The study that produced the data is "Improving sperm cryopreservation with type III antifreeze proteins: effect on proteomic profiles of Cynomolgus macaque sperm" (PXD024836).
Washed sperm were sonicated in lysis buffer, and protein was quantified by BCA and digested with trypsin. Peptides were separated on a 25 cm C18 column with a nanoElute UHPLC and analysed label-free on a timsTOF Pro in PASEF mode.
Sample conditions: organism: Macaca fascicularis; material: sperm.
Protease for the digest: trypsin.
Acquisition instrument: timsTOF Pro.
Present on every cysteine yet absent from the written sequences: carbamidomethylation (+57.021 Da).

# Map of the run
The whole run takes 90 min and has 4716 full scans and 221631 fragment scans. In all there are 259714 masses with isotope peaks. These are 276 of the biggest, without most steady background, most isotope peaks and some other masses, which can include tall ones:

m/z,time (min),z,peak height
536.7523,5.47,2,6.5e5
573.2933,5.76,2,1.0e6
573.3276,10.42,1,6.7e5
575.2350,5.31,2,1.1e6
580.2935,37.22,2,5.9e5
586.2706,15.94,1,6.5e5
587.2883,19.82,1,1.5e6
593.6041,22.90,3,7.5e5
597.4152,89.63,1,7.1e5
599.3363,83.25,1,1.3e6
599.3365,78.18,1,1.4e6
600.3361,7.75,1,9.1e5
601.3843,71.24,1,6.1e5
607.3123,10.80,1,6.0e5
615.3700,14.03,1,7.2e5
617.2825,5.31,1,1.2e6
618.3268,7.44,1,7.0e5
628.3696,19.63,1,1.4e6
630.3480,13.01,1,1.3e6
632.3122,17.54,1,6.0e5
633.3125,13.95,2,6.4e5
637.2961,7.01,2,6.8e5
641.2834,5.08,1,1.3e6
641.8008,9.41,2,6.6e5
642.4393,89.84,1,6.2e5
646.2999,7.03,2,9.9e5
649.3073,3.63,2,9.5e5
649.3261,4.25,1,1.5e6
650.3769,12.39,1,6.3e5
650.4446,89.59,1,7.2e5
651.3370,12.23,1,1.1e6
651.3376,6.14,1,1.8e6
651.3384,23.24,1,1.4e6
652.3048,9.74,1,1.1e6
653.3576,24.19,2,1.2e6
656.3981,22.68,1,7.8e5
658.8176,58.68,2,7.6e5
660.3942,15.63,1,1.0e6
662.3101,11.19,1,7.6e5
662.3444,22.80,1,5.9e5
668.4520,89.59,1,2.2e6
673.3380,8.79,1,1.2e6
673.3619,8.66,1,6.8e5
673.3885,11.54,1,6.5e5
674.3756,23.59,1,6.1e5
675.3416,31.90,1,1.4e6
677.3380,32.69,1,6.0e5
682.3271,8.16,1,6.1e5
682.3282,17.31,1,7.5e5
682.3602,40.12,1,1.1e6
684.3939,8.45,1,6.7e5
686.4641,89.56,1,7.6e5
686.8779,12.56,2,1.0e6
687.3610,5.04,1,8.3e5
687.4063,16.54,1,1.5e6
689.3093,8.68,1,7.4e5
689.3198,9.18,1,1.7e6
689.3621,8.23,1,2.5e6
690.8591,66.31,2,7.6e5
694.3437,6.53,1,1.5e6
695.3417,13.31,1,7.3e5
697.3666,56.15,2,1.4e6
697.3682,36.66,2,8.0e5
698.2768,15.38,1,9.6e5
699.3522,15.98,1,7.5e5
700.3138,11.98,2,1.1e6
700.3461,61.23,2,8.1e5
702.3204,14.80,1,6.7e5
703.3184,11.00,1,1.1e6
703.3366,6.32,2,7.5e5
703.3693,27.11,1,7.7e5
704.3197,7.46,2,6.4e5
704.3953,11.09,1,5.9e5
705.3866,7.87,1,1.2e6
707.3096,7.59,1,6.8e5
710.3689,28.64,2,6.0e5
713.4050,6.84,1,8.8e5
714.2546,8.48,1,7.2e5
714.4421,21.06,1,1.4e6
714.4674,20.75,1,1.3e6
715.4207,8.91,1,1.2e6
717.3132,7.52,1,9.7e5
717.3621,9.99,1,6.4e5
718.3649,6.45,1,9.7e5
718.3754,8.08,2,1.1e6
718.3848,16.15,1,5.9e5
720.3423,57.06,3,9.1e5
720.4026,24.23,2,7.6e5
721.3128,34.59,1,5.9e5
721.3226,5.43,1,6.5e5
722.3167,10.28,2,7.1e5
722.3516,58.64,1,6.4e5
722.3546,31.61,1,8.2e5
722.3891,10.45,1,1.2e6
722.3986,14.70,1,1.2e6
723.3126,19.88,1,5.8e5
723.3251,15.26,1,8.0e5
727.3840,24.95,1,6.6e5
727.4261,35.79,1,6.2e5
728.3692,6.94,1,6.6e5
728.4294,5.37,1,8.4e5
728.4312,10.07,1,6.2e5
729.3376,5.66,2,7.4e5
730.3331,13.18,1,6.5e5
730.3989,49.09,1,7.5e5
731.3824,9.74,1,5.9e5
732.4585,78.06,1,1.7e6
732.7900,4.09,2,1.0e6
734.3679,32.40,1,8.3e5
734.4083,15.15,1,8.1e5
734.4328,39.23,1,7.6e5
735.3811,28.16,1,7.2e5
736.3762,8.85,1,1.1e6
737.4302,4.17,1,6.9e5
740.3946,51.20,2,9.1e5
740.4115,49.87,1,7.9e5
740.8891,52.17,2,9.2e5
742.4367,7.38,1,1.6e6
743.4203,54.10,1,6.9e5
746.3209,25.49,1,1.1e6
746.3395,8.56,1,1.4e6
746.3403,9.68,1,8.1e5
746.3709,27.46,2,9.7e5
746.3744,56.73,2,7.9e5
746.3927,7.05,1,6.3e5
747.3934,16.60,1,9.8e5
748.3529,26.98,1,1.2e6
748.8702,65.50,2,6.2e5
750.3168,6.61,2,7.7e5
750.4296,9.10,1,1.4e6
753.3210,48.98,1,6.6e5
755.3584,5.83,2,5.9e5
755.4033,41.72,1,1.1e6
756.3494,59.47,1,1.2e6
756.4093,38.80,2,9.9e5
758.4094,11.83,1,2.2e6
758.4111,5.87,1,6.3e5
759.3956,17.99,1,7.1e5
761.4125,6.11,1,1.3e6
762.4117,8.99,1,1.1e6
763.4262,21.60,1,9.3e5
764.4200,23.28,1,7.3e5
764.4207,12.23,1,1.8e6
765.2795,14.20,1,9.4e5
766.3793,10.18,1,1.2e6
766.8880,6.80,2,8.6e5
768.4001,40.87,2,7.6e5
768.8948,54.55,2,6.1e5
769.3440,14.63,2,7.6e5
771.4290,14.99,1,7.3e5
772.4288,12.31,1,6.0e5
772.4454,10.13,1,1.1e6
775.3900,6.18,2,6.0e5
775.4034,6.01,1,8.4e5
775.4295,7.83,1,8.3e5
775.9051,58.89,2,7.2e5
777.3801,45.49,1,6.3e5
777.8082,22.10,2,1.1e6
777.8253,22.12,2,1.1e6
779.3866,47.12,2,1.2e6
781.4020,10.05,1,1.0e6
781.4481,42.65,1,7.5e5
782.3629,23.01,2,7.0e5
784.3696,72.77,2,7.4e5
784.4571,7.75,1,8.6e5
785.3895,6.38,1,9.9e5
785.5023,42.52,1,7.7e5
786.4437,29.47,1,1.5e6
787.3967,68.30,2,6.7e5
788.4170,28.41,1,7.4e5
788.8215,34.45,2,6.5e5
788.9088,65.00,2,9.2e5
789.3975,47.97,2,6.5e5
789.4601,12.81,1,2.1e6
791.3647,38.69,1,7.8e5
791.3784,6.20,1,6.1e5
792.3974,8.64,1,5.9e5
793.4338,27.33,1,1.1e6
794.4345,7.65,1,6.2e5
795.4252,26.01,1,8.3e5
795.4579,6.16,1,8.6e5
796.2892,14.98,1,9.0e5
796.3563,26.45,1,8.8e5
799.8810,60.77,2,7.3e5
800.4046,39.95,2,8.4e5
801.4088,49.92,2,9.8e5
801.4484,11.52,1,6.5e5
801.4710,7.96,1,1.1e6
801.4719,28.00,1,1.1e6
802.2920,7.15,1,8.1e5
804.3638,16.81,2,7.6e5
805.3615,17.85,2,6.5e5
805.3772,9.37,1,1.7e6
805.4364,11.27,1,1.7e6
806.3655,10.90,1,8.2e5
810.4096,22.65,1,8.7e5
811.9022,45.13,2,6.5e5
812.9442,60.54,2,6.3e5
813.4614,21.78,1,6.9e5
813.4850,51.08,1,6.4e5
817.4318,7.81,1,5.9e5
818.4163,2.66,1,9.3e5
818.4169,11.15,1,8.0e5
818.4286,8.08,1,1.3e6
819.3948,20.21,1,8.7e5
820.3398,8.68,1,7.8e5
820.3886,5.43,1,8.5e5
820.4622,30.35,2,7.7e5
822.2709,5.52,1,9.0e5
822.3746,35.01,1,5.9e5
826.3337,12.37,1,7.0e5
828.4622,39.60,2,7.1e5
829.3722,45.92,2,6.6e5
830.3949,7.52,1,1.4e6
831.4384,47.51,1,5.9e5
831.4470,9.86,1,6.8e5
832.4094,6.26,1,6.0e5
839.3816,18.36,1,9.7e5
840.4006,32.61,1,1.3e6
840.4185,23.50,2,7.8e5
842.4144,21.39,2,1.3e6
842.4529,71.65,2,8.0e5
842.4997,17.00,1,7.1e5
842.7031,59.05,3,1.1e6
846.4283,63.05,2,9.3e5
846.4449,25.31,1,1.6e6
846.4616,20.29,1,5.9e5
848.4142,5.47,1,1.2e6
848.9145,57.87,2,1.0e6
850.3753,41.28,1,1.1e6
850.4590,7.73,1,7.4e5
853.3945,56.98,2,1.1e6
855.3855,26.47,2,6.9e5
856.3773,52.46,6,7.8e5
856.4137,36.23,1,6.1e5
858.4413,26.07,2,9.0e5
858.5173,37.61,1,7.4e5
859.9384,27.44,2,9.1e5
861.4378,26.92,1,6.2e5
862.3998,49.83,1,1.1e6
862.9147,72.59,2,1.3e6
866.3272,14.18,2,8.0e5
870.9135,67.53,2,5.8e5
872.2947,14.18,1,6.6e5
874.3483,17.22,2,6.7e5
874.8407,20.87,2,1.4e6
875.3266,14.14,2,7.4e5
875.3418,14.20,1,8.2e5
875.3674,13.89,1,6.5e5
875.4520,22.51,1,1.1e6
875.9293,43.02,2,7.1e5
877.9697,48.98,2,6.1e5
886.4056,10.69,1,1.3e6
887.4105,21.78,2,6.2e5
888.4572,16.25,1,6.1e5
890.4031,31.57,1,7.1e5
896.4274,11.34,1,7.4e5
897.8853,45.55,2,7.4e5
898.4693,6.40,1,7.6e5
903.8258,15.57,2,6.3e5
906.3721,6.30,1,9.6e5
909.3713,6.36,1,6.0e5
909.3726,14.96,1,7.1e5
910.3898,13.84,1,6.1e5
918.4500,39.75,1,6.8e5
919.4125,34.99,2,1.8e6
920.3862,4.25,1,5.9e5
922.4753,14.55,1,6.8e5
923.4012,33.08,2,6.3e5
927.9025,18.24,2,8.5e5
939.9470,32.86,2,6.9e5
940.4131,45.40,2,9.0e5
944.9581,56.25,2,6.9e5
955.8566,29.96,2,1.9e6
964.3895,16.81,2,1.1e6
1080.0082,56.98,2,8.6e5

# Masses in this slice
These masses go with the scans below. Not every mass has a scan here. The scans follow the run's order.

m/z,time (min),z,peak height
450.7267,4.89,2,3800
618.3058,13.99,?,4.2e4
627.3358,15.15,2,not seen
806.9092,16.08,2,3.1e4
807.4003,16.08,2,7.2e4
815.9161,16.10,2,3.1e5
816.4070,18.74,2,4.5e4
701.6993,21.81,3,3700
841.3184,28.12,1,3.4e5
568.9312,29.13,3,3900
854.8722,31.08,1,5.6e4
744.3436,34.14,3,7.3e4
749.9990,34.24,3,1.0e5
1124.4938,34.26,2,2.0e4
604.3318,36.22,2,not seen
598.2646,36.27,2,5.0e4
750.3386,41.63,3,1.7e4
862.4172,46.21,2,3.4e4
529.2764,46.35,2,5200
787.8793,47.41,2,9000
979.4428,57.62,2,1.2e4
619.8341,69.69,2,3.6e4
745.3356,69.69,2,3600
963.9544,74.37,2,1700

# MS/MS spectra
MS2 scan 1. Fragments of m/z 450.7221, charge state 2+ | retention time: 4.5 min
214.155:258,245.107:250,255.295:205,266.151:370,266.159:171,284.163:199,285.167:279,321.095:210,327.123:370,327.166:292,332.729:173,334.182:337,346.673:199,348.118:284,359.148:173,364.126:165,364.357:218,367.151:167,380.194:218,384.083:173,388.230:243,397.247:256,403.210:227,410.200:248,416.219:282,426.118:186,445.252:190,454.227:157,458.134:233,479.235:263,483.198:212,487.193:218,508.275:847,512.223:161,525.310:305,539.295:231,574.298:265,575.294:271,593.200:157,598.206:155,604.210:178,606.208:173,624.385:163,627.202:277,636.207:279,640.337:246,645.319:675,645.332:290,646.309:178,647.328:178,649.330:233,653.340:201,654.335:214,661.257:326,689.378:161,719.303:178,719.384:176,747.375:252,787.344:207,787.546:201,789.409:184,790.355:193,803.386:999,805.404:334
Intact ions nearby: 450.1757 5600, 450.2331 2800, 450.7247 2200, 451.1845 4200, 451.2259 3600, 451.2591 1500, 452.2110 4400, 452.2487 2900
Likeliest peptide: PGTAEGAAAR
Reliability: more likely than not, 75%
Explained peaks: 327.166 b4 | 645.332 y7 | 574.298 y6 | 388.230 y4 | 445.252 y5

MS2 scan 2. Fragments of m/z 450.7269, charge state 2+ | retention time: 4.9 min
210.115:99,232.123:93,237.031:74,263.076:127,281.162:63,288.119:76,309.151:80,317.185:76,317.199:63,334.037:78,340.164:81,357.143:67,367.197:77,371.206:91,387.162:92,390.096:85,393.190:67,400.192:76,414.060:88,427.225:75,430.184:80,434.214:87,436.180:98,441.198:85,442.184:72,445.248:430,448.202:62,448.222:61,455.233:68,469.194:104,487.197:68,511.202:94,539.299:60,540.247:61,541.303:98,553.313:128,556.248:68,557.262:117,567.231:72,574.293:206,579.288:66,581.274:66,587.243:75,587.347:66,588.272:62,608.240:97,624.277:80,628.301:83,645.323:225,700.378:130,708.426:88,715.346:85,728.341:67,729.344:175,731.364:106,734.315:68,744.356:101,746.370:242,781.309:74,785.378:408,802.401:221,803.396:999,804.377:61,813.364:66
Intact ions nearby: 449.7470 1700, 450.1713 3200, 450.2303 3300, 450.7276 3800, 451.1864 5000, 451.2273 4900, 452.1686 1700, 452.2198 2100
Likeliest peptide: PGTAEGAAAR
Reliability: almost certain, 99%
Explained peaks: 803.396 y9 | 445.248 y5 | 785.378 y9-H2O | 746.370 y8 | 645.323 y7 | 574.293 y6 | 729.344 y8-NH3 | 557.262 y6-NH3 | 371.206 y4-NH3 | 628.301 y7-NH3 | 309.151 b4-H2O | 393.190 y9-H2O²⁺ | 317.199 y3

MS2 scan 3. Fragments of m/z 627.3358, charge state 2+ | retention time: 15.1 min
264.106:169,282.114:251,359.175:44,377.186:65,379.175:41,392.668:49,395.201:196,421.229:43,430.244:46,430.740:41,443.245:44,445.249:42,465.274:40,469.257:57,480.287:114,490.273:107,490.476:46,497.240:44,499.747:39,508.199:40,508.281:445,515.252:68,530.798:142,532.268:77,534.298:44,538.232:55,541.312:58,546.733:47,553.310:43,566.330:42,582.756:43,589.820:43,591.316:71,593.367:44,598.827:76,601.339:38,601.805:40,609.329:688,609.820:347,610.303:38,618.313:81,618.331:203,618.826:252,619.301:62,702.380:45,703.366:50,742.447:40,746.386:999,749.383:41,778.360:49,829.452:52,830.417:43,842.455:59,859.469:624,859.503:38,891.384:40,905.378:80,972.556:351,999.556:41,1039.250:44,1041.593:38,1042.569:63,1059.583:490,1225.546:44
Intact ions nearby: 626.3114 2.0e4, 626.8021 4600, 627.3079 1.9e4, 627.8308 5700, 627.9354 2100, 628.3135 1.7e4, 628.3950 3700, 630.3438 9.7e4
Likeliest peptide: GHSLLHTLYGR
Reliability: almost certain, 99%
Explained peaks: 746.386 b7 | 609.329 y5 | 859.469 b8 | 1059.583 y9 | 508.281 b5 | 972.556 y8 | 618.826 parent-NH3²⁺ | 282.114 b3 | 618.331 parent-H2O²⁺ | 395.201 b4 | 264.106 b3-H2O | 480.287 a5 | 490.273 b5-H2O | 598.827 y10²⁺ | 591.316 y5-H2O | 377.186 b4-H2O | 1042.569 y9-NH3 | 842.455 y7-NH3 | 430.244 b8²⁺ | 421.229 b8-H2O²⁺ | 589.820 y10-H2O²⁺ | 465.274 int(LLHT) | 1041.593 y9-H2O

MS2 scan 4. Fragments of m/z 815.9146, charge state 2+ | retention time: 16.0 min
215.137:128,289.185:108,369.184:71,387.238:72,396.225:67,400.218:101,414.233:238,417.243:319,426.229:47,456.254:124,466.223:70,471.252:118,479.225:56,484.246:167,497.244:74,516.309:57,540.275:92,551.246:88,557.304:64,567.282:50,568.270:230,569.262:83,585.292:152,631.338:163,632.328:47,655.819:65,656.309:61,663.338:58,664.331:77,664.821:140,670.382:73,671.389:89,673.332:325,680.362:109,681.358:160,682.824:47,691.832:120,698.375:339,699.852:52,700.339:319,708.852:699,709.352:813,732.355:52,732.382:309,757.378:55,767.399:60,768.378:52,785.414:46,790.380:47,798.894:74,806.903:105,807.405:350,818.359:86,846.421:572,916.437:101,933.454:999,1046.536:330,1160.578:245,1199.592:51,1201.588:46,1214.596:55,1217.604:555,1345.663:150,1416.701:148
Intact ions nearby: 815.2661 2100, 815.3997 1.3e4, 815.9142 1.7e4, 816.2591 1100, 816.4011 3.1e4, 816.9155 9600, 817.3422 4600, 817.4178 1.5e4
Likeliest peptide: TIAQGNLSNTDVQAAK
Reliability: almost certain, 99%
Explained peaks: 933.454 y9 | 709.352 y14²⁺ 13C | 708.852 y14²⁺ | 846.421 y8 | 1217.604 y12 | 807.405 parent-NH3²⁺ | 698.375 b7 | 1046.536 y10 | 673.332 y13²⁺ | 417.243 y4 | 700.339 y14-NH3²⁺ | 732.382 y7 | 1160.578 y11 | 414.233 b4 | 568.270 b6-NH3 | 631.338 y6 | 681.358 b7-NH3 | 585.292 b6 | 1345.663 y13 | 1416.701 y14 | 664.821 y13-NH3²⁺ | 215.137 b2 | 471.252 b5 | 680.362 b7-H2O | 289.185 y3 | 806.903 parent-H2O²⁺ | 400.218 y4-NH3 | 916.437 y9-NH3 | 664.331 y13-H2O²⁺ | 670.382 a7 | 396.225 b4-H2O | 767.399 b8-H2O | 516.309 y5 | 1214.596 b12 | 699.852 y14-H2O²⁺ | 768.378 b8-NH3 | 1199.592 y12-H2O | 567.282 b6-H2O | 785.414 b8

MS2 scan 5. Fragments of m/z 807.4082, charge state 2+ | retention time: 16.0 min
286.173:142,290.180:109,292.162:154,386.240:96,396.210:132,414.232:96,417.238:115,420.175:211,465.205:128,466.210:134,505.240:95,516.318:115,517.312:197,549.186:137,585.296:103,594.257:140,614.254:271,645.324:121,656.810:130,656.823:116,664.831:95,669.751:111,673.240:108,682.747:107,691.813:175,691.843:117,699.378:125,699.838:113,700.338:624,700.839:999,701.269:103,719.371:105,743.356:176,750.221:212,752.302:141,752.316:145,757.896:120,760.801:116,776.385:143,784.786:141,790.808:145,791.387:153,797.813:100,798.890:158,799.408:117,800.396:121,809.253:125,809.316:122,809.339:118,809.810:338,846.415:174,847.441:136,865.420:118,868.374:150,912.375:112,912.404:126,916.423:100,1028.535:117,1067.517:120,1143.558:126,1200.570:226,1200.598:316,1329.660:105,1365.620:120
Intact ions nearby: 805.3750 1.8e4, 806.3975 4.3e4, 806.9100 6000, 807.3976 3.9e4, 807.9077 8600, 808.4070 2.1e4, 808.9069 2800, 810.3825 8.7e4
Likeliest peptide: TIAQGNLSN[Ammonia-loss]TDVQAAK
Reliability: less likely, 25%
Runners-up: TIAQGN[Ammonia-loss]LSNTDVQAAK (less likely, 5%)
Localization is not certain.
Explained peaks (first sequence): 700.839 y14²⁺ 13C | 700.338 y14²⁺ | 1200.598 y12 | 798.890 parent-NH3²⁺ | 286.173 b3 | 1143.558 y11 | 865.420 b9-NH3 | 691.843 y14-NH3²⁺ | 417.238 y4 | 516.318 y5 | 585.296 b6 | 916.423 y9 | 386.240 a4 | 414.232 b4 | 664.831 y13²⁺

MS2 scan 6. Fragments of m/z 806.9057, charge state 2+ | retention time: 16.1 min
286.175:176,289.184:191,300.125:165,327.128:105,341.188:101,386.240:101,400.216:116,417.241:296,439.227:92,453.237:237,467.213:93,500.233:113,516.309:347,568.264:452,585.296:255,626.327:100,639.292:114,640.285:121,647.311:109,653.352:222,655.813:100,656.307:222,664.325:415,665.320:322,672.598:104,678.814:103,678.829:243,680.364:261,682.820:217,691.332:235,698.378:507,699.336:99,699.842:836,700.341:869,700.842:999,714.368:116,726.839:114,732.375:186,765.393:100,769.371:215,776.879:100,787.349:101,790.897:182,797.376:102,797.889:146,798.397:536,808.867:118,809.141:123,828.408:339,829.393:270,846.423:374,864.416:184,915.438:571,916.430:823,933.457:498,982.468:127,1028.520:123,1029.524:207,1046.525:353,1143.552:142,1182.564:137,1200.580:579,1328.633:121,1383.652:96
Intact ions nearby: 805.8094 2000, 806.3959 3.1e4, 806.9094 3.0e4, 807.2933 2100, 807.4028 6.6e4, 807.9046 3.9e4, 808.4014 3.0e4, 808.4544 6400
Against scan 4, this peptide measures about 18.02 Da lighter. Shared peaks include that scan's b6, b7, y3, y4, y5, y7 and y8. Shifted by that mass, divided by the ion's charge: that scan's y9 to 915.438, y10 to 1028.520, y13²⁺ to 664.325, y14²⁺ to 699.842.
Likeliest peptide: TIAQGNLS[Dehydrated]NTDVQAAK
Reliability: highly likely, 85%
Explained peaks: 700.842 y14²⁺ 13C2 | 700.341 y14²⁺ 13C | 699.842 y14²⁺ | 915.438 y9 | 798.397 parent-NH3²⁺ | 698.378 b7 | 568.264 b6-NH3 | 664.325 y13²⁺ | 846.423 y8 | 516.309 y5 | 828.408 y8-H2O | 417.241 y4 | 829.393 y8-NH3 | 680.364 b7-H2O | 585.296 b6 | 453.237 b5-H2O | 691.332 y14-NH3²⁺ | 289.184 y3 | 732.375 y7 | 864.416 b9-NH3 | 286.175 b3 | 300.125 int(QGN) | 797.889 parent-H2O²⁺ | 1182.564 y12-NH3 | 982.468 b10 | 1028.520 y10 | 400.216 y4-NH3 | 714.368 y7-H2O | 655.813 y13-NH3²⁺

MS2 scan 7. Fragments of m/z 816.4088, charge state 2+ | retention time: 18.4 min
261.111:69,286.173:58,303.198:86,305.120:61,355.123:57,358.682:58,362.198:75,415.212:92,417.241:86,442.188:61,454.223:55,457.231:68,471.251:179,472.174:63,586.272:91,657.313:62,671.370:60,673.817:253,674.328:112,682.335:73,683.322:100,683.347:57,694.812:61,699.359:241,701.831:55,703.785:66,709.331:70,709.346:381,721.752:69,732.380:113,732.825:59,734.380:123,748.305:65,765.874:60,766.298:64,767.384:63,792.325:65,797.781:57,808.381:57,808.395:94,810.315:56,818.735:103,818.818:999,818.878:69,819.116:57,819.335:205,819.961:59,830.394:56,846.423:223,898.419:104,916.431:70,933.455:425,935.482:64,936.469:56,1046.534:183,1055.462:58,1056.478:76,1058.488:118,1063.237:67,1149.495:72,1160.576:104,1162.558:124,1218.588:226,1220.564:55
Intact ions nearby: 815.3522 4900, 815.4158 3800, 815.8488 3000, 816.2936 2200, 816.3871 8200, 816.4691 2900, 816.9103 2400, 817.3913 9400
Compared with scan 4, the neutral mass is about 0.99 Da heavier. Recurring here: that scan's b5, y4, y7, y8, y9 and y10. Shifted by that mass, divided by the ion's charge: scan 4's b6 to 586.272, b7 to 699.359, y12 to 1218.588, y13²⁺ to 673.817, y14²⁺ to 709.346.
Likeliest peptide: TIAQGN[Deamidated]LSNTDVQAAK
Reliability: about even, 60%
Runners-up: TIAQ[Deamidated]GNLSNTDVQAAK (less likely, 35%)
Localization is not certain.
Explained peaks (first sequence): 933.455 y9 | 709.346 y14²⁺ | 673.817 y13²⁺ | 699.359 b7 | 1218.588 y12 | 846.423 y8 | 1046.534 y10 | 471.251 b5 | 732.380 y7 | 586.272 b6 | 417.241 y4 | 682.335 b7-NH3 | 916.431 y9-NH3 | 286.173 b3 | 454.223 b5-NH3

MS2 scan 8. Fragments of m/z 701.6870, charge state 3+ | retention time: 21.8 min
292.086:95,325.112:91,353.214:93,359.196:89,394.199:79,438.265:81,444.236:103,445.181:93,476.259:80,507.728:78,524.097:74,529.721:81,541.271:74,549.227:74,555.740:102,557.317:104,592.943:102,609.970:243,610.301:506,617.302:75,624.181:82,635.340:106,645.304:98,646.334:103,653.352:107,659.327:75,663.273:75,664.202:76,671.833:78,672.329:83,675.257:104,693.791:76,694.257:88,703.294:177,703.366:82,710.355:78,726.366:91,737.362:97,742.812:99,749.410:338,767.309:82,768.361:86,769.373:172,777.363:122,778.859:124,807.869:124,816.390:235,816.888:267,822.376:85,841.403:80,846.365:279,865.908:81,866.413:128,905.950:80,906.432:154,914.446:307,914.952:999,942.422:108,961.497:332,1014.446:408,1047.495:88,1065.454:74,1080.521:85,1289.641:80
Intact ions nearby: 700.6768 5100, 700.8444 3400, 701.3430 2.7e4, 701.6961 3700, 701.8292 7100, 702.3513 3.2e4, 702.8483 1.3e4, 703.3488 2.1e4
Likeliest peptide: FKPVTNQIECHPYLTQK
Reliability: highly likely, 90%
Explained peaks: 914.952 b15²⁺ | 610.301 y15³⁺ 13C | 749.410 y6 | 914.446 y15²⁺ | 816.888 y13²⁺ 13C | 609.970 y15³⁺ | 816.390 y13²⁺ | 906.432 b15-NH3²⁺ | 866.413 y14²⁺ 13C | 807.869 y13-NH3²⁺ | 653.352 int(PVTNQI) | 635.340 y5-NH3 | 726.366 b12²⁺ | 359.196 y3-NH3 | 865.908 y14²⁺ | 905.950 b15-H2O²⁺

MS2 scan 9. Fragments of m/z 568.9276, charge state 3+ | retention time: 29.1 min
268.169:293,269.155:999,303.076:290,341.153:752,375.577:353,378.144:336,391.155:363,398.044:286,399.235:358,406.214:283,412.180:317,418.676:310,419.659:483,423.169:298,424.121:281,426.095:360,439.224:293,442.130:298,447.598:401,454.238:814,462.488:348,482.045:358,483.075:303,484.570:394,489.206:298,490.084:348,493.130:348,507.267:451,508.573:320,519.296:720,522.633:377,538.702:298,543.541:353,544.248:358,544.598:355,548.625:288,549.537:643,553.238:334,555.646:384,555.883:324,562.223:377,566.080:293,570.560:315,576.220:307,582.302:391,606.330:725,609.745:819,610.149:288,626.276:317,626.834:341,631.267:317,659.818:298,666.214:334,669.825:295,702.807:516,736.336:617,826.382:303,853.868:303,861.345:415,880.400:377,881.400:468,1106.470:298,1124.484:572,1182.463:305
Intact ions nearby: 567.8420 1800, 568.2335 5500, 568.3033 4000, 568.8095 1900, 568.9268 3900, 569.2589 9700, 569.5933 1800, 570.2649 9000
Likeliest peptide: GPWLQQDNCSLHHL
Reliability: highly likely, 90%
Explained peaks: 269.155 y2 | 454.238 b4 | 341.153 b3 | 606.330 y5 | 519.296 y4 | 582.302 b5 | 880.400 y7 | 553.238 y9-H2O²⁺ | 626.276 y10²⁺ | 489.206 y8-H2O²⁺ | 1106.470 y9-NH3 | 406.214 y3

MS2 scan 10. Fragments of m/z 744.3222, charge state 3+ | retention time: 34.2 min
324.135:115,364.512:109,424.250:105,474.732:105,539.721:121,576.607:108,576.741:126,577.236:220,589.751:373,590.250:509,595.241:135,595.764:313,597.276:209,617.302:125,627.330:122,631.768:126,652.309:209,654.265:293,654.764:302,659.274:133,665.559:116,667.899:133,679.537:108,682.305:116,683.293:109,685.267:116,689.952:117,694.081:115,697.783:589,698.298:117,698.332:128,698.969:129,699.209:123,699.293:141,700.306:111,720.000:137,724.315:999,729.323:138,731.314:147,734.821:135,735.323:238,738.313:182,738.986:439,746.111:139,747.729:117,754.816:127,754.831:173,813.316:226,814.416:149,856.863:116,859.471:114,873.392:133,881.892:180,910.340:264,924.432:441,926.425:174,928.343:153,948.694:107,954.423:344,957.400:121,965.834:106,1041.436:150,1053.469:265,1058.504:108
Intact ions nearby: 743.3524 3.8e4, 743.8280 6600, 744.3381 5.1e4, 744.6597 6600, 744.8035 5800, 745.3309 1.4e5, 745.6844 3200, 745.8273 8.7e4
Likeliest peptide: WHYN[Ammonia-loss]EQSLHESLFGEESR
Reliability: less likely, 25%
Runners-up: WHYNEQ[Ammonia-loss]SLHESLFGEESR (less likely, 15%)
Localization is not certain.
Explained peaks (first sequence): 724.315 y6 | 697.783 b11²⁺ | 590.250 b9²⁺ 13C | 924.432 y8 | 589.751 b9²⁺ | 954.423 y16²⁺ | 595.764 y10²⁺ | 654.764 b10²⁺ 13C | 654.265 b10²⁺ | 1053.469 y9 | 910.340 b7-H2O | 652.309 y11²⁺ | 738.313 parent-H2O³⁺ | 928.343 b7 | 1041.436 b8 | 324.135 b2

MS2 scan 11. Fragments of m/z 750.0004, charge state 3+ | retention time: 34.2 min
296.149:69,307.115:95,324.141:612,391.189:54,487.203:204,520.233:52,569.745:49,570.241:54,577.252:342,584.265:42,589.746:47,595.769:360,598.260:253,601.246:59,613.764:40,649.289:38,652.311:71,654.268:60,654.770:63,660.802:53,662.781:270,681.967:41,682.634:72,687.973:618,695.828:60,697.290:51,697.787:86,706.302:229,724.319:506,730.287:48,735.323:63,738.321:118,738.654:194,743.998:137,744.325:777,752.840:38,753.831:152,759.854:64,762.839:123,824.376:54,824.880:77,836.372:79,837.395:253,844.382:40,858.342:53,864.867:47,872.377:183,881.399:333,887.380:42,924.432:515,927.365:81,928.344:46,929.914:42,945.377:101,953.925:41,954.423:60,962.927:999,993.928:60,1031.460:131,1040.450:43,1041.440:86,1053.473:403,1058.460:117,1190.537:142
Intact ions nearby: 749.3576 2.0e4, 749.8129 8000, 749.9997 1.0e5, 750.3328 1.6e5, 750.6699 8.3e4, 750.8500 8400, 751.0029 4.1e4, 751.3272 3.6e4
Likeliest peptide: WHYNEQSLHESLFGEESR
Reliability: almost certain, 99%
Explained peaks: 962.927 y16²⁺ | 744.325 parent-NH3³⁺ | 687.973 y17³⁺ | 324.141 b2 | 924.432 y8 | 724.319 y6 | 1053.473 y9 | 595.769 y10²⁺ | 577.252 y5 | 881.399 y15²⁺ | 662.781 b10²⁺ | 837.395 y7 | 598.260 b9²⁺ | 706.302 b11²⁺ | 487.203 b3 | 753.831 b12-H2O²⁺ | 1190.537 y10 | 743.998 parent-H2O³⁺ | 1031.460 y17²⁺ | 762.839 b12²⁺ | 1058.460 b8 | 945.377 b7 | 1041.440 b8-NH3 | 697.787 b11-NH3²⁺ | 927.365 b7-H2O | 836.372 b13²⁺ | 824.880 y14²⁺ 13C | 652.311 y11²⁺ | 296.149 a2 | 759.854 y13²⁺ | 654.770 b10-NH3²⁺ 13C | 954.423 y16-NH3²⁺ | 695.828 y12²⁺ | 993.928 b16²⁺ | 654.268 b10-NH3²⁺ | 601.246 b4 | 391.189 y3 | 824.376 y14²⁺ | 858.342 b6 | 520.233 y4 | 697.290 b11-H2O²⁺ | 730.287 b5 | 589.746 b9-NH3²⁺ | 928.344 b7-NH3 | 1040.450 b8-H2O | 953.925 y16-H2O²⁺

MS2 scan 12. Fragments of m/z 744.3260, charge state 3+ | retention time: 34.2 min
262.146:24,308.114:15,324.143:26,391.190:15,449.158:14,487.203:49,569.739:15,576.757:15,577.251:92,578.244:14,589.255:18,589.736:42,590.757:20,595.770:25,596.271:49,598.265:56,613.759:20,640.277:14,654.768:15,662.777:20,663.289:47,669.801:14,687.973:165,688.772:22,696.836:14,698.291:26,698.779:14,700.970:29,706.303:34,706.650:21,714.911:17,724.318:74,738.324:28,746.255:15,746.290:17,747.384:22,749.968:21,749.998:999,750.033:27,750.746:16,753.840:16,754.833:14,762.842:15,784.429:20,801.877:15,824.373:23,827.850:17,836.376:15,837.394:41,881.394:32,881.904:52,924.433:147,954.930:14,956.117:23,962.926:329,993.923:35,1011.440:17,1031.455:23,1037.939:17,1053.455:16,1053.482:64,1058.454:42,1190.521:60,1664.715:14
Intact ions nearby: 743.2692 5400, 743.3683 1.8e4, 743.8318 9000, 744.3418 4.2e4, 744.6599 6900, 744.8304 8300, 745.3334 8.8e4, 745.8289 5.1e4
Compared with scan 11, the neutral mass is about 17.02 Da lighter. The peaks in common include that scan's y5, y6, y7, y8, y9, y10, y10²⁺ and y14²⁺. Moved by the same mass, divided by the ion's charge: that scan's b13²⁺ to 827.850.
Likeliest peptide: WHYN[Ammonia-loss]EQSLHESLFGEESR
Reliability: about even, 55%
Explained peaks: 924.433 y8 | 577.251 y5 | 724.318 y6 | 1053.482 y9 | 1190.521 y10 | 487.203 b3 | 837.394 y7 | 706.303 y6-H2O | 738.324 parent-H2O³⁺ | 324.143 b2 | 595.770 y10²⁺ | 262.146 y2 | 824.373 y14²⁺ | 688.772 b11-H2O²⁺ | 827.850 b13²⁺ | 391.190 y3

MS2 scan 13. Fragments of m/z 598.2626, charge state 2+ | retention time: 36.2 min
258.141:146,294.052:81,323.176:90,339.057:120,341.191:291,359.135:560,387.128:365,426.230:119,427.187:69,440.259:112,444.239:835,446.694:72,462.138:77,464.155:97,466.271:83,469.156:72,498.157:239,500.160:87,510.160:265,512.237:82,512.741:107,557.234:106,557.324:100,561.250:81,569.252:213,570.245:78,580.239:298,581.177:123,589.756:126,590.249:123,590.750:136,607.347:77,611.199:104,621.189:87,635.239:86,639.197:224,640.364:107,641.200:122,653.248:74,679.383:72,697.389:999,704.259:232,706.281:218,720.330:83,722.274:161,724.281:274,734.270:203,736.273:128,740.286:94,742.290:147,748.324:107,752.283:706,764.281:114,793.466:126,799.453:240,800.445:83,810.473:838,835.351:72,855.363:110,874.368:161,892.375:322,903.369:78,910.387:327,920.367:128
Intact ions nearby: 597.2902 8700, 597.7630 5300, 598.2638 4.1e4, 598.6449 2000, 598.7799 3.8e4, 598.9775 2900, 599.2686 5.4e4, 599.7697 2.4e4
Likeliest peptide: no peptide assigned

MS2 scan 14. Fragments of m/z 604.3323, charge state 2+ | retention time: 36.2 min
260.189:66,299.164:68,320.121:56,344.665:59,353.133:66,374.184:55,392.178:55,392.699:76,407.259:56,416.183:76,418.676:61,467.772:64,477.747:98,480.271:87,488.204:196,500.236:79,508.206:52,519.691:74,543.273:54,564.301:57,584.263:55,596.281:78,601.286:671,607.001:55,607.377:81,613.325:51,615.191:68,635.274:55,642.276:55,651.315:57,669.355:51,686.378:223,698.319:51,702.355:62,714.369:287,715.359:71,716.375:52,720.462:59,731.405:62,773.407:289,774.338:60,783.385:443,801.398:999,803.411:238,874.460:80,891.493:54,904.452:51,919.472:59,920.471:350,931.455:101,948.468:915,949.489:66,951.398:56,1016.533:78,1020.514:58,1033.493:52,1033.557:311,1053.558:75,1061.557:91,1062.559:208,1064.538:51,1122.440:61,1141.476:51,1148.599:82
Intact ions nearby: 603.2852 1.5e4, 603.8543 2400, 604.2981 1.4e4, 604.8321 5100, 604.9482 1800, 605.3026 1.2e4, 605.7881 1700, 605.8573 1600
Likeliest peptide: RSEDIISFIK
Reliability: almost certain, 99%
Explained peaks: 801.398 b7 | 948.468 b8 | 601.286 b5 | 783.385 b7-H2O | 920.471 a8 | 1033.557 y9-H2O | 773.407 a7 | 714.369 b6 | 686.378 a6 | 488.204 b4 | 931.455 b8-NH3 | 1061.557 b9 | 607.377 y5 | 260.189 y2 | 720.462 y6 | 407.259 y3 | 584.263 b5-NH3

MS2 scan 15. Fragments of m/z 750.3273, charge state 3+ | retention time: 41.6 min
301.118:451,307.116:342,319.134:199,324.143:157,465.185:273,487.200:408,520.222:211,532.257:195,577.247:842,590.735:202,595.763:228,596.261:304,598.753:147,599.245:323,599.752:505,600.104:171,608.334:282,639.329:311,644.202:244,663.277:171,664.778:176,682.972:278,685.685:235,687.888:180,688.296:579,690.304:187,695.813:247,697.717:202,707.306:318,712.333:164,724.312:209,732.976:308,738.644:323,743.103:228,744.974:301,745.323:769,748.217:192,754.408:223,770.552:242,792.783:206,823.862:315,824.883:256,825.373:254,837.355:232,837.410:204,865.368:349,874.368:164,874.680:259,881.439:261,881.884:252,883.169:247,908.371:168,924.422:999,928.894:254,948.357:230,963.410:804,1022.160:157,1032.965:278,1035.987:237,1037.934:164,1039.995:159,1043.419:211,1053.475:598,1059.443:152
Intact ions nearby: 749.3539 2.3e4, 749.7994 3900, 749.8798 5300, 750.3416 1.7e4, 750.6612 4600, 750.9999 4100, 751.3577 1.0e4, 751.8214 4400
Against scan 11, the neutral mass is about 0.98 Da heavier. Shared peaks include that scan's y4, y5, y6, y7, y8, y9, y10²⁺ and y12²⁺. Moved by the same mass, divided by the ion's charge: scan 11's b8 to 1059.443, b9²⁺ to 598.753, b10²⁺ to 663.277, y15²⁺ to 881.884, y16²⁺ to 963.410.
Likeliest peptide: WHYN[Deamidated]EQSLHESLFGEESR
Reliability: about even, 50%
Runners-up: WHYNEQ[Deamidated]SLHESLFGEESR (about even, 45%)
Localization is not certain.
Explained peaks (first sequence): 924.422 y8 | 577.247 y5 | 963.410 y16²⁺ | 1053.475 y9 | 688.296 y17³⁺ | 487.200 b3 | 865.368 b14²⁺ | 707.306 y6-NH3 | 596.261 y10²⁺ 13C | 881.884 y15²⁺ | 695.813 y12²⁺ | 595.763 y10²⁺ | 520.222 y4 | 724.312 y6 | 837.410 y7 | 663.277 b10²⁺ | 1037.934 b17²⁺ | 324.143 b2 | 1059.443 b8 | 598.753 b9²⁺

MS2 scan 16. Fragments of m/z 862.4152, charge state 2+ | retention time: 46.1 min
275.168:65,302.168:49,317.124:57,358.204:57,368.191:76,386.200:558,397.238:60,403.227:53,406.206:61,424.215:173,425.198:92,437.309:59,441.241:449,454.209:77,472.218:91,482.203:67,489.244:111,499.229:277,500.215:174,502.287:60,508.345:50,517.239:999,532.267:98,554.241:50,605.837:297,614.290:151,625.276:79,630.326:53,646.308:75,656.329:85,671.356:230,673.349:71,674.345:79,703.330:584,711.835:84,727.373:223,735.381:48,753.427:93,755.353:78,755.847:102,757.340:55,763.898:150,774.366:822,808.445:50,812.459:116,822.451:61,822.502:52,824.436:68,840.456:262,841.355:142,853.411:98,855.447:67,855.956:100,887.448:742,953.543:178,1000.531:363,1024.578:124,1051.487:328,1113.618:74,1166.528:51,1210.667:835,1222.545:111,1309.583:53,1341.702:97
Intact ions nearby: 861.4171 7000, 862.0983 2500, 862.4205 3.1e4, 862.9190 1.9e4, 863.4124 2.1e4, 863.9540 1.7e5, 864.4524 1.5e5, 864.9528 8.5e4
Likeliest peptide: TLSLSGNPISEAEDYK
Reliability: almost certain, 99%
Explained peaks: 517.239 y9-H2O²⁺ | 703.330 y13-NH3²⁺ | 1051.487 y9 | 841.355 y7 | 1222.545 y11 | 853.411 parent-H2O²⁺ | 425.198 y3 | 656.329 b7-NH3 | 711.835 y13²⁺ | 625.276 y5 | 755.353 y14²⁺ | 673.349 b7 | 397.238 b4-H2O | 502.287 b5 | 1309.583 y12 | 554.241 y4 | 302.168 b3

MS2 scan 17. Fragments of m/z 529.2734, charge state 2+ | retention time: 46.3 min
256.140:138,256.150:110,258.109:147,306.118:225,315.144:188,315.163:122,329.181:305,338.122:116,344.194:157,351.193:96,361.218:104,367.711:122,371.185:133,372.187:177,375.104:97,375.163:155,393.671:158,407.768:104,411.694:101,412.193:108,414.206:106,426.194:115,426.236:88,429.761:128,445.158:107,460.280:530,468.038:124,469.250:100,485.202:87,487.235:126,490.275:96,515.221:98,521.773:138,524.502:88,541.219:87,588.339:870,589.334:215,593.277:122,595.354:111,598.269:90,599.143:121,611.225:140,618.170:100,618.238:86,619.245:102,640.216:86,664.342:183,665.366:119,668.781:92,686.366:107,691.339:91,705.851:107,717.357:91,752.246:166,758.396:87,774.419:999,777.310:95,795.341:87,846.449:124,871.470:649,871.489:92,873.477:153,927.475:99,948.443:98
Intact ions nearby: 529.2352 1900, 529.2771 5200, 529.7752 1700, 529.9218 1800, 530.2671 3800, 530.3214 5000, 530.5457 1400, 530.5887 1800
Likeliest peptide: WPWQVSVR
Reliability: highly likely, 95%
Explained peaks: 774.419 y6 | 588.339 y5 | 871.470 y7 | 460.280 y4 | 344.194 y3-NH3 | 256.140 a2 | 315.163 int(QVS) | 412.193 int(PWQ) | 414.206 int(WQV) | 361.218 y3 | 598.269 b4

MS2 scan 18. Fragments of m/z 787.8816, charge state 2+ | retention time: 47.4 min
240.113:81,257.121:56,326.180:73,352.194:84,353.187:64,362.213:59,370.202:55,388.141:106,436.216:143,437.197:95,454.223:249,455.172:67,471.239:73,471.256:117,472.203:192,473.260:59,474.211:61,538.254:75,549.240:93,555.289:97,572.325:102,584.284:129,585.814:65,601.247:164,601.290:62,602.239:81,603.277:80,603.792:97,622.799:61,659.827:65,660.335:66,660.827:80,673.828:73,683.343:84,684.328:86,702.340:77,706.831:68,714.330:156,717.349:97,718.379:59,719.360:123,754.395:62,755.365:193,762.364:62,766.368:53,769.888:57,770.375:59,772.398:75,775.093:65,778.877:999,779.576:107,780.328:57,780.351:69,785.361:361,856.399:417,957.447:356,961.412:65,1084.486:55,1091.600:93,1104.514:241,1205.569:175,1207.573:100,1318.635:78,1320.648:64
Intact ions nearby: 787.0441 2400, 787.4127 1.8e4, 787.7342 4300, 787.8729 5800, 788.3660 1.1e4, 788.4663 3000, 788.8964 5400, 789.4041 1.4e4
Likeliest peptide: QQLTFTAALEHCR
Reliability: almost certain, 99%
Explained peaks: 778.877 parent-H2O²⁺ | 856.399 y7 | 785.361 y6 | 957.447 y8 | 454.223 b4-NH3 | 1104.514 y9 | 472.203 y3 | 1205.569 y10 | 601.247 y4 | 714.330 y5 | 719.360 b6 | 471.256 b4 | 352.194 b3-H2O | 603.277 y10²⁺ | 1318.635 y11 | 702.340 b6-NH3 | 772.398 b7-H2O | 455.172 y3-NH3 | 659.827 y11²⁺ | 601.290 b5-NH3 | 257.121 b2 | 370.202 b3

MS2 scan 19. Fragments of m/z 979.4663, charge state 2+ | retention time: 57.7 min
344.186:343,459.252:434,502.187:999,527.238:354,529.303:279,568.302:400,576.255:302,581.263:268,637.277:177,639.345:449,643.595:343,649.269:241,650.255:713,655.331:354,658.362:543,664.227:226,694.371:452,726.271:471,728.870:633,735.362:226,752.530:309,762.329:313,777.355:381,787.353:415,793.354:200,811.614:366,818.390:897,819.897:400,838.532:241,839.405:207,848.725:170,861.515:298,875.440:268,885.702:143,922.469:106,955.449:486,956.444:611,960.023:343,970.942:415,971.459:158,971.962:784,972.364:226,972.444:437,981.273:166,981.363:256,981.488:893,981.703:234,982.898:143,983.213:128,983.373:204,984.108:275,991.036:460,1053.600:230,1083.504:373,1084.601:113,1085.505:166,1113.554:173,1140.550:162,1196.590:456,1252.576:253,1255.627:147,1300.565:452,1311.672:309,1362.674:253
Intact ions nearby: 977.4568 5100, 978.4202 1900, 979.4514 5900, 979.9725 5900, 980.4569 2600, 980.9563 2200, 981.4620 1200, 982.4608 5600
Likeliest peptide: GEEWFILQHCPTWVR
Reliability: almost certain, 99%
Explained peaks: 502.187 b4 | 818.390 y6 | 728.870 y11²⁺ | 658.362 y5 | 955.449 y7 | 1196.590 y9 | 1300.565 b10 | 970.942 parent-NH3²⁺ | 1083.504 y8 | 655.331 y10²⁺ | 762.329 b6 | 1140.550 b9

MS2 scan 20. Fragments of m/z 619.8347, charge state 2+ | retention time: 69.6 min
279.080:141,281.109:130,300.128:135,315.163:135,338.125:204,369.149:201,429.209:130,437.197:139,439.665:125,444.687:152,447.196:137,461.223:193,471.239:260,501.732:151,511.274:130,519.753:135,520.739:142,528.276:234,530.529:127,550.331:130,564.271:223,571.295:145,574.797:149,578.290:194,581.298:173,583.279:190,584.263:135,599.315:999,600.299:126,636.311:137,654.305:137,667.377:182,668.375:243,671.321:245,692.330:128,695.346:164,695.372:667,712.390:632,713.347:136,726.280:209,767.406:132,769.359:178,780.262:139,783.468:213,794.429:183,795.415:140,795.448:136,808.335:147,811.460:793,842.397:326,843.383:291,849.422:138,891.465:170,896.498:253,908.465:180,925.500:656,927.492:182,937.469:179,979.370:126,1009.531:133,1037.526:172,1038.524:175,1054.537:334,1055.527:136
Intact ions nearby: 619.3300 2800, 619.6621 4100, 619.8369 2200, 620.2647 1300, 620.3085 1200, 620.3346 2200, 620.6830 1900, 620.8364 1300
Likeliest peptide: ALEEKLEIFF
Reliability: less likely, 30%
Explained peaks: 925.500 y7 | 1054.537 y8 | 668.375 y5 | 667.377 b6-NH3 | 908.465 y7-NH3 | 1038.524 y8-NH3 13C | 1037.526 y8-NH3 | 795.415 b7-H2O

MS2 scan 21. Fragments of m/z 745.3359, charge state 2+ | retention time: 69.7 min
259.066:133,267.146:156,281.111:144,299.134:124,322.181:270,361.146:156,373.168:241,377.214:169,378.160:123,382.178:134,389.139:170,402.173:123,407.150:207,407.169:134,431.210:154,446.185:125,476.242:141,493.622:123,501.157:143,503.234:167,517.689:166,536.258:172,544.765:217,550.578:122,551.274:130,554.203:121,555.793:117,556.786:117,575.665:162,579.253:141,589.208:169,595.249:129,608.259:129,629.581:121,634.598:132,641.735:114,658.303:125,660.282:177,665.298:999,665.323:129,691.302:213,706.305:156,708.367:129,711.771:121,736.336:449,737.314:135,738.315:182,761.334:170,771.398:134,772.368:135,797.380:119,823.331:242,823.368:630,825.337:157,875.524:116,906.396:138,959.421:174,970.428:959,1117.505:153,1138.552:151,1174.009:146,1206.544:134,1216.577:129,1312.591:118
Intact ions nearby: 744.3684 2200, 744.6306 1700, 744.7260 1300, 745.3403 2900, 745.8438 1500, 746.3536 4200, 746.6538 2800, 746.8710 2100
Likeliest peptide: GIDSFFSAPMDFR
Reliability: almost certain, 99%
Explained peaks: 665.298 y5 | 970.428 y8 | 823.368 y7 | 736.336 y6 | 322.181 y2 | 373.168 b4 | 660.282 y11²⁺ | 1117.505 y9

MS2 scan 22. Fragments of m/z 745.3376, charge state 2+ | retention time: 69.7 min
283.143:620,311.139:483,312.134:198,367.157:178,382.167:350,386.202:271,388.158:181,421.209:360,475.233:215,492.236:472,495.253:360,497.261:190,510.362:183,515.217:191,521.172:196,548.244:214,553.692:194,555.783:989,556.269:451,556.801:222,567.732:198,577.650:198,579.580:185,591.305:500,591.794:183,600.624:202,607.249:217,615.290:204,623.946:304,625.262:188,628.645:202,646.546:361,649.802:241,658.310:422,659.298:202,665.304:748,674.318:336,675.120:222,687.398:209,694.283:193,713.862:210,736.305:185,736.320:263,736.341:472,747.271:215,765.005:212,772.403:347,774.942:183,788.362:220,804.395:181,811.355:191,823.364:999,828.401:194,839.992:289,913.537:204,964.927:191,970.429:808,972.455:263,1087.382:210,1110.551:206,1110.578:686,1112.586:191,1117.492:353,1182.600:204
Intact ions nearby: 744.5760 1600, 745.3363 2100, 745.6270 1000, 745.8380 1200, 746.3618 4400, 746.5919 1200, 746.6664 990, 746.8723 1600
The same precursor as scan 21 and at about the same time. Shared peaks include that scan's y5, y6, y7, y8 and y9.
Likeliest peptide: GIDSFFSAPMDFR
Reliability: highly likely, 90%
Explained peaks: 823.364 y7 | 970.429 y8 | 665.304 y5 | 736.341 y6 | 1117.492 y9 | 736.320 b7-H2O

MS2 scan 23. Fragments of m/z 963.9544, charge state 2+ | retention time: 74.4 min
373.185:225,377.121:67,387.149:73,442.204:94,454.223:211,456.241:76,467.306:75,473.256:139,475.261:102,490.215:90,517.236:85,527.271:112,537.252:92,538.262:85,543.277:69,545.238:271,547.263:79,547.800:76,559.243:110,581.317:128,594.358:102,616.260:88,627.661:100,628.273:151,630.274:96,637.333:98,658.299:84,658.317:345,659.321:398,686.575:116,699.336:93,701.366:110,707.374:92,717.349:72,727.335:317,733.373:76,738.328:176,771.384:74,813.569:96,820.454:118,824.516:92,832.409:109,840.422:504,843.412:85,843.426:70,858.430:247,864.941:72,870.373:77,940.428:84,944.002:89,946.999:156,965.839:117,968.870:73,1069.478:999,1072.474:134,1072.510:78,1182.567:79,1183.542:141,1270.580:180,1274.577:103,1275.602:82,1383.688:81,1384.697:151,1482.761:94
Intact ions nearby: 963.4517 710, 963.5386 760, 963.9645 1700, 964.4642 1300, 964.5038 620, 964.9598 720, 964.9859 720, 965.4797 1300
Likeliest peptide: VADCVISIPSFFTDAER
Reliability: highly likely, 90%
Explained peaks: 1069.478 y9 | 840.422 b8-H2O | 658.317 b6 | 727.335 b7-H2O | 545.238 b5 | 858.430 b8 | 373.185 int(CVI) | 738.328 y6 | 490.215 y4 | 517.236 a5 | 1182.567 y10

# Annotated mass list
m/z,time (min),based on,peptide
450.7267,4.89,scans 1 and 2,PGTAEGAAAR
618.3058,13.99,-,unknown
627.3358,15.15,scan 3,GHSLLHTLYGR
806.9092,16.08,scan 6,TIAQGNLS[Dehydrated]NTDVQAAK
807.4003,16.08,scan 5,TIAQGNLSN[Ammonia-loss]TDVQAAK (only a guess)
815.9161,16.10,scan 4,TIAQGNLSNTDVQAAK
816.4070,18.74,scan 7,TIAQGN[Deamidated]LSNTDVQAAK (site uncertain)
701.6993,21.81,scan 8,FKPVTNQIECHPYLTQK
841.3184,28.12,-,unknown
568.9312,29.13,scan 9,GPWLQQDNCSLHHL
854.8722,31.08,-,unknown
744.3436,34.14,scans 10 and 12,WHYN[Ammonia-loss]EQSLHESLFGEESR (uncertain)
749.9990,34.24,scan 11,WHYNEQSLHESLFGEESR
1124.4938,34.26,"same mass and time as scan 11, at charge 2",WHYNEQSLHESLFGEESR
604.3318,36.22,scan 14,RSEDIISFIK
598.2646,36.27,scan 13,unknown
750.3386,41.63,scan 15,WHYN[Deamidated]EQSLHESLFGEESR (site uncertain)
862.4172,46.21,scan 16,TLSLSGNPISEAEDYK
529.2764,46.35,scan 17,WPWQVSVR
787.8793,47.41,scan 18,QQLTFTAALEHCR
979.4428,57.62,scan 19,GEEWFILQHCPTWVR
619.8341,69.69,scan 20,ALEEKLEIFF (only a guess)
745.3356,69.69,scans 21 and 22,GIDSFFSAPMDFR
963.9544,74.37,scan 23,VADCVISIPSFFTDAER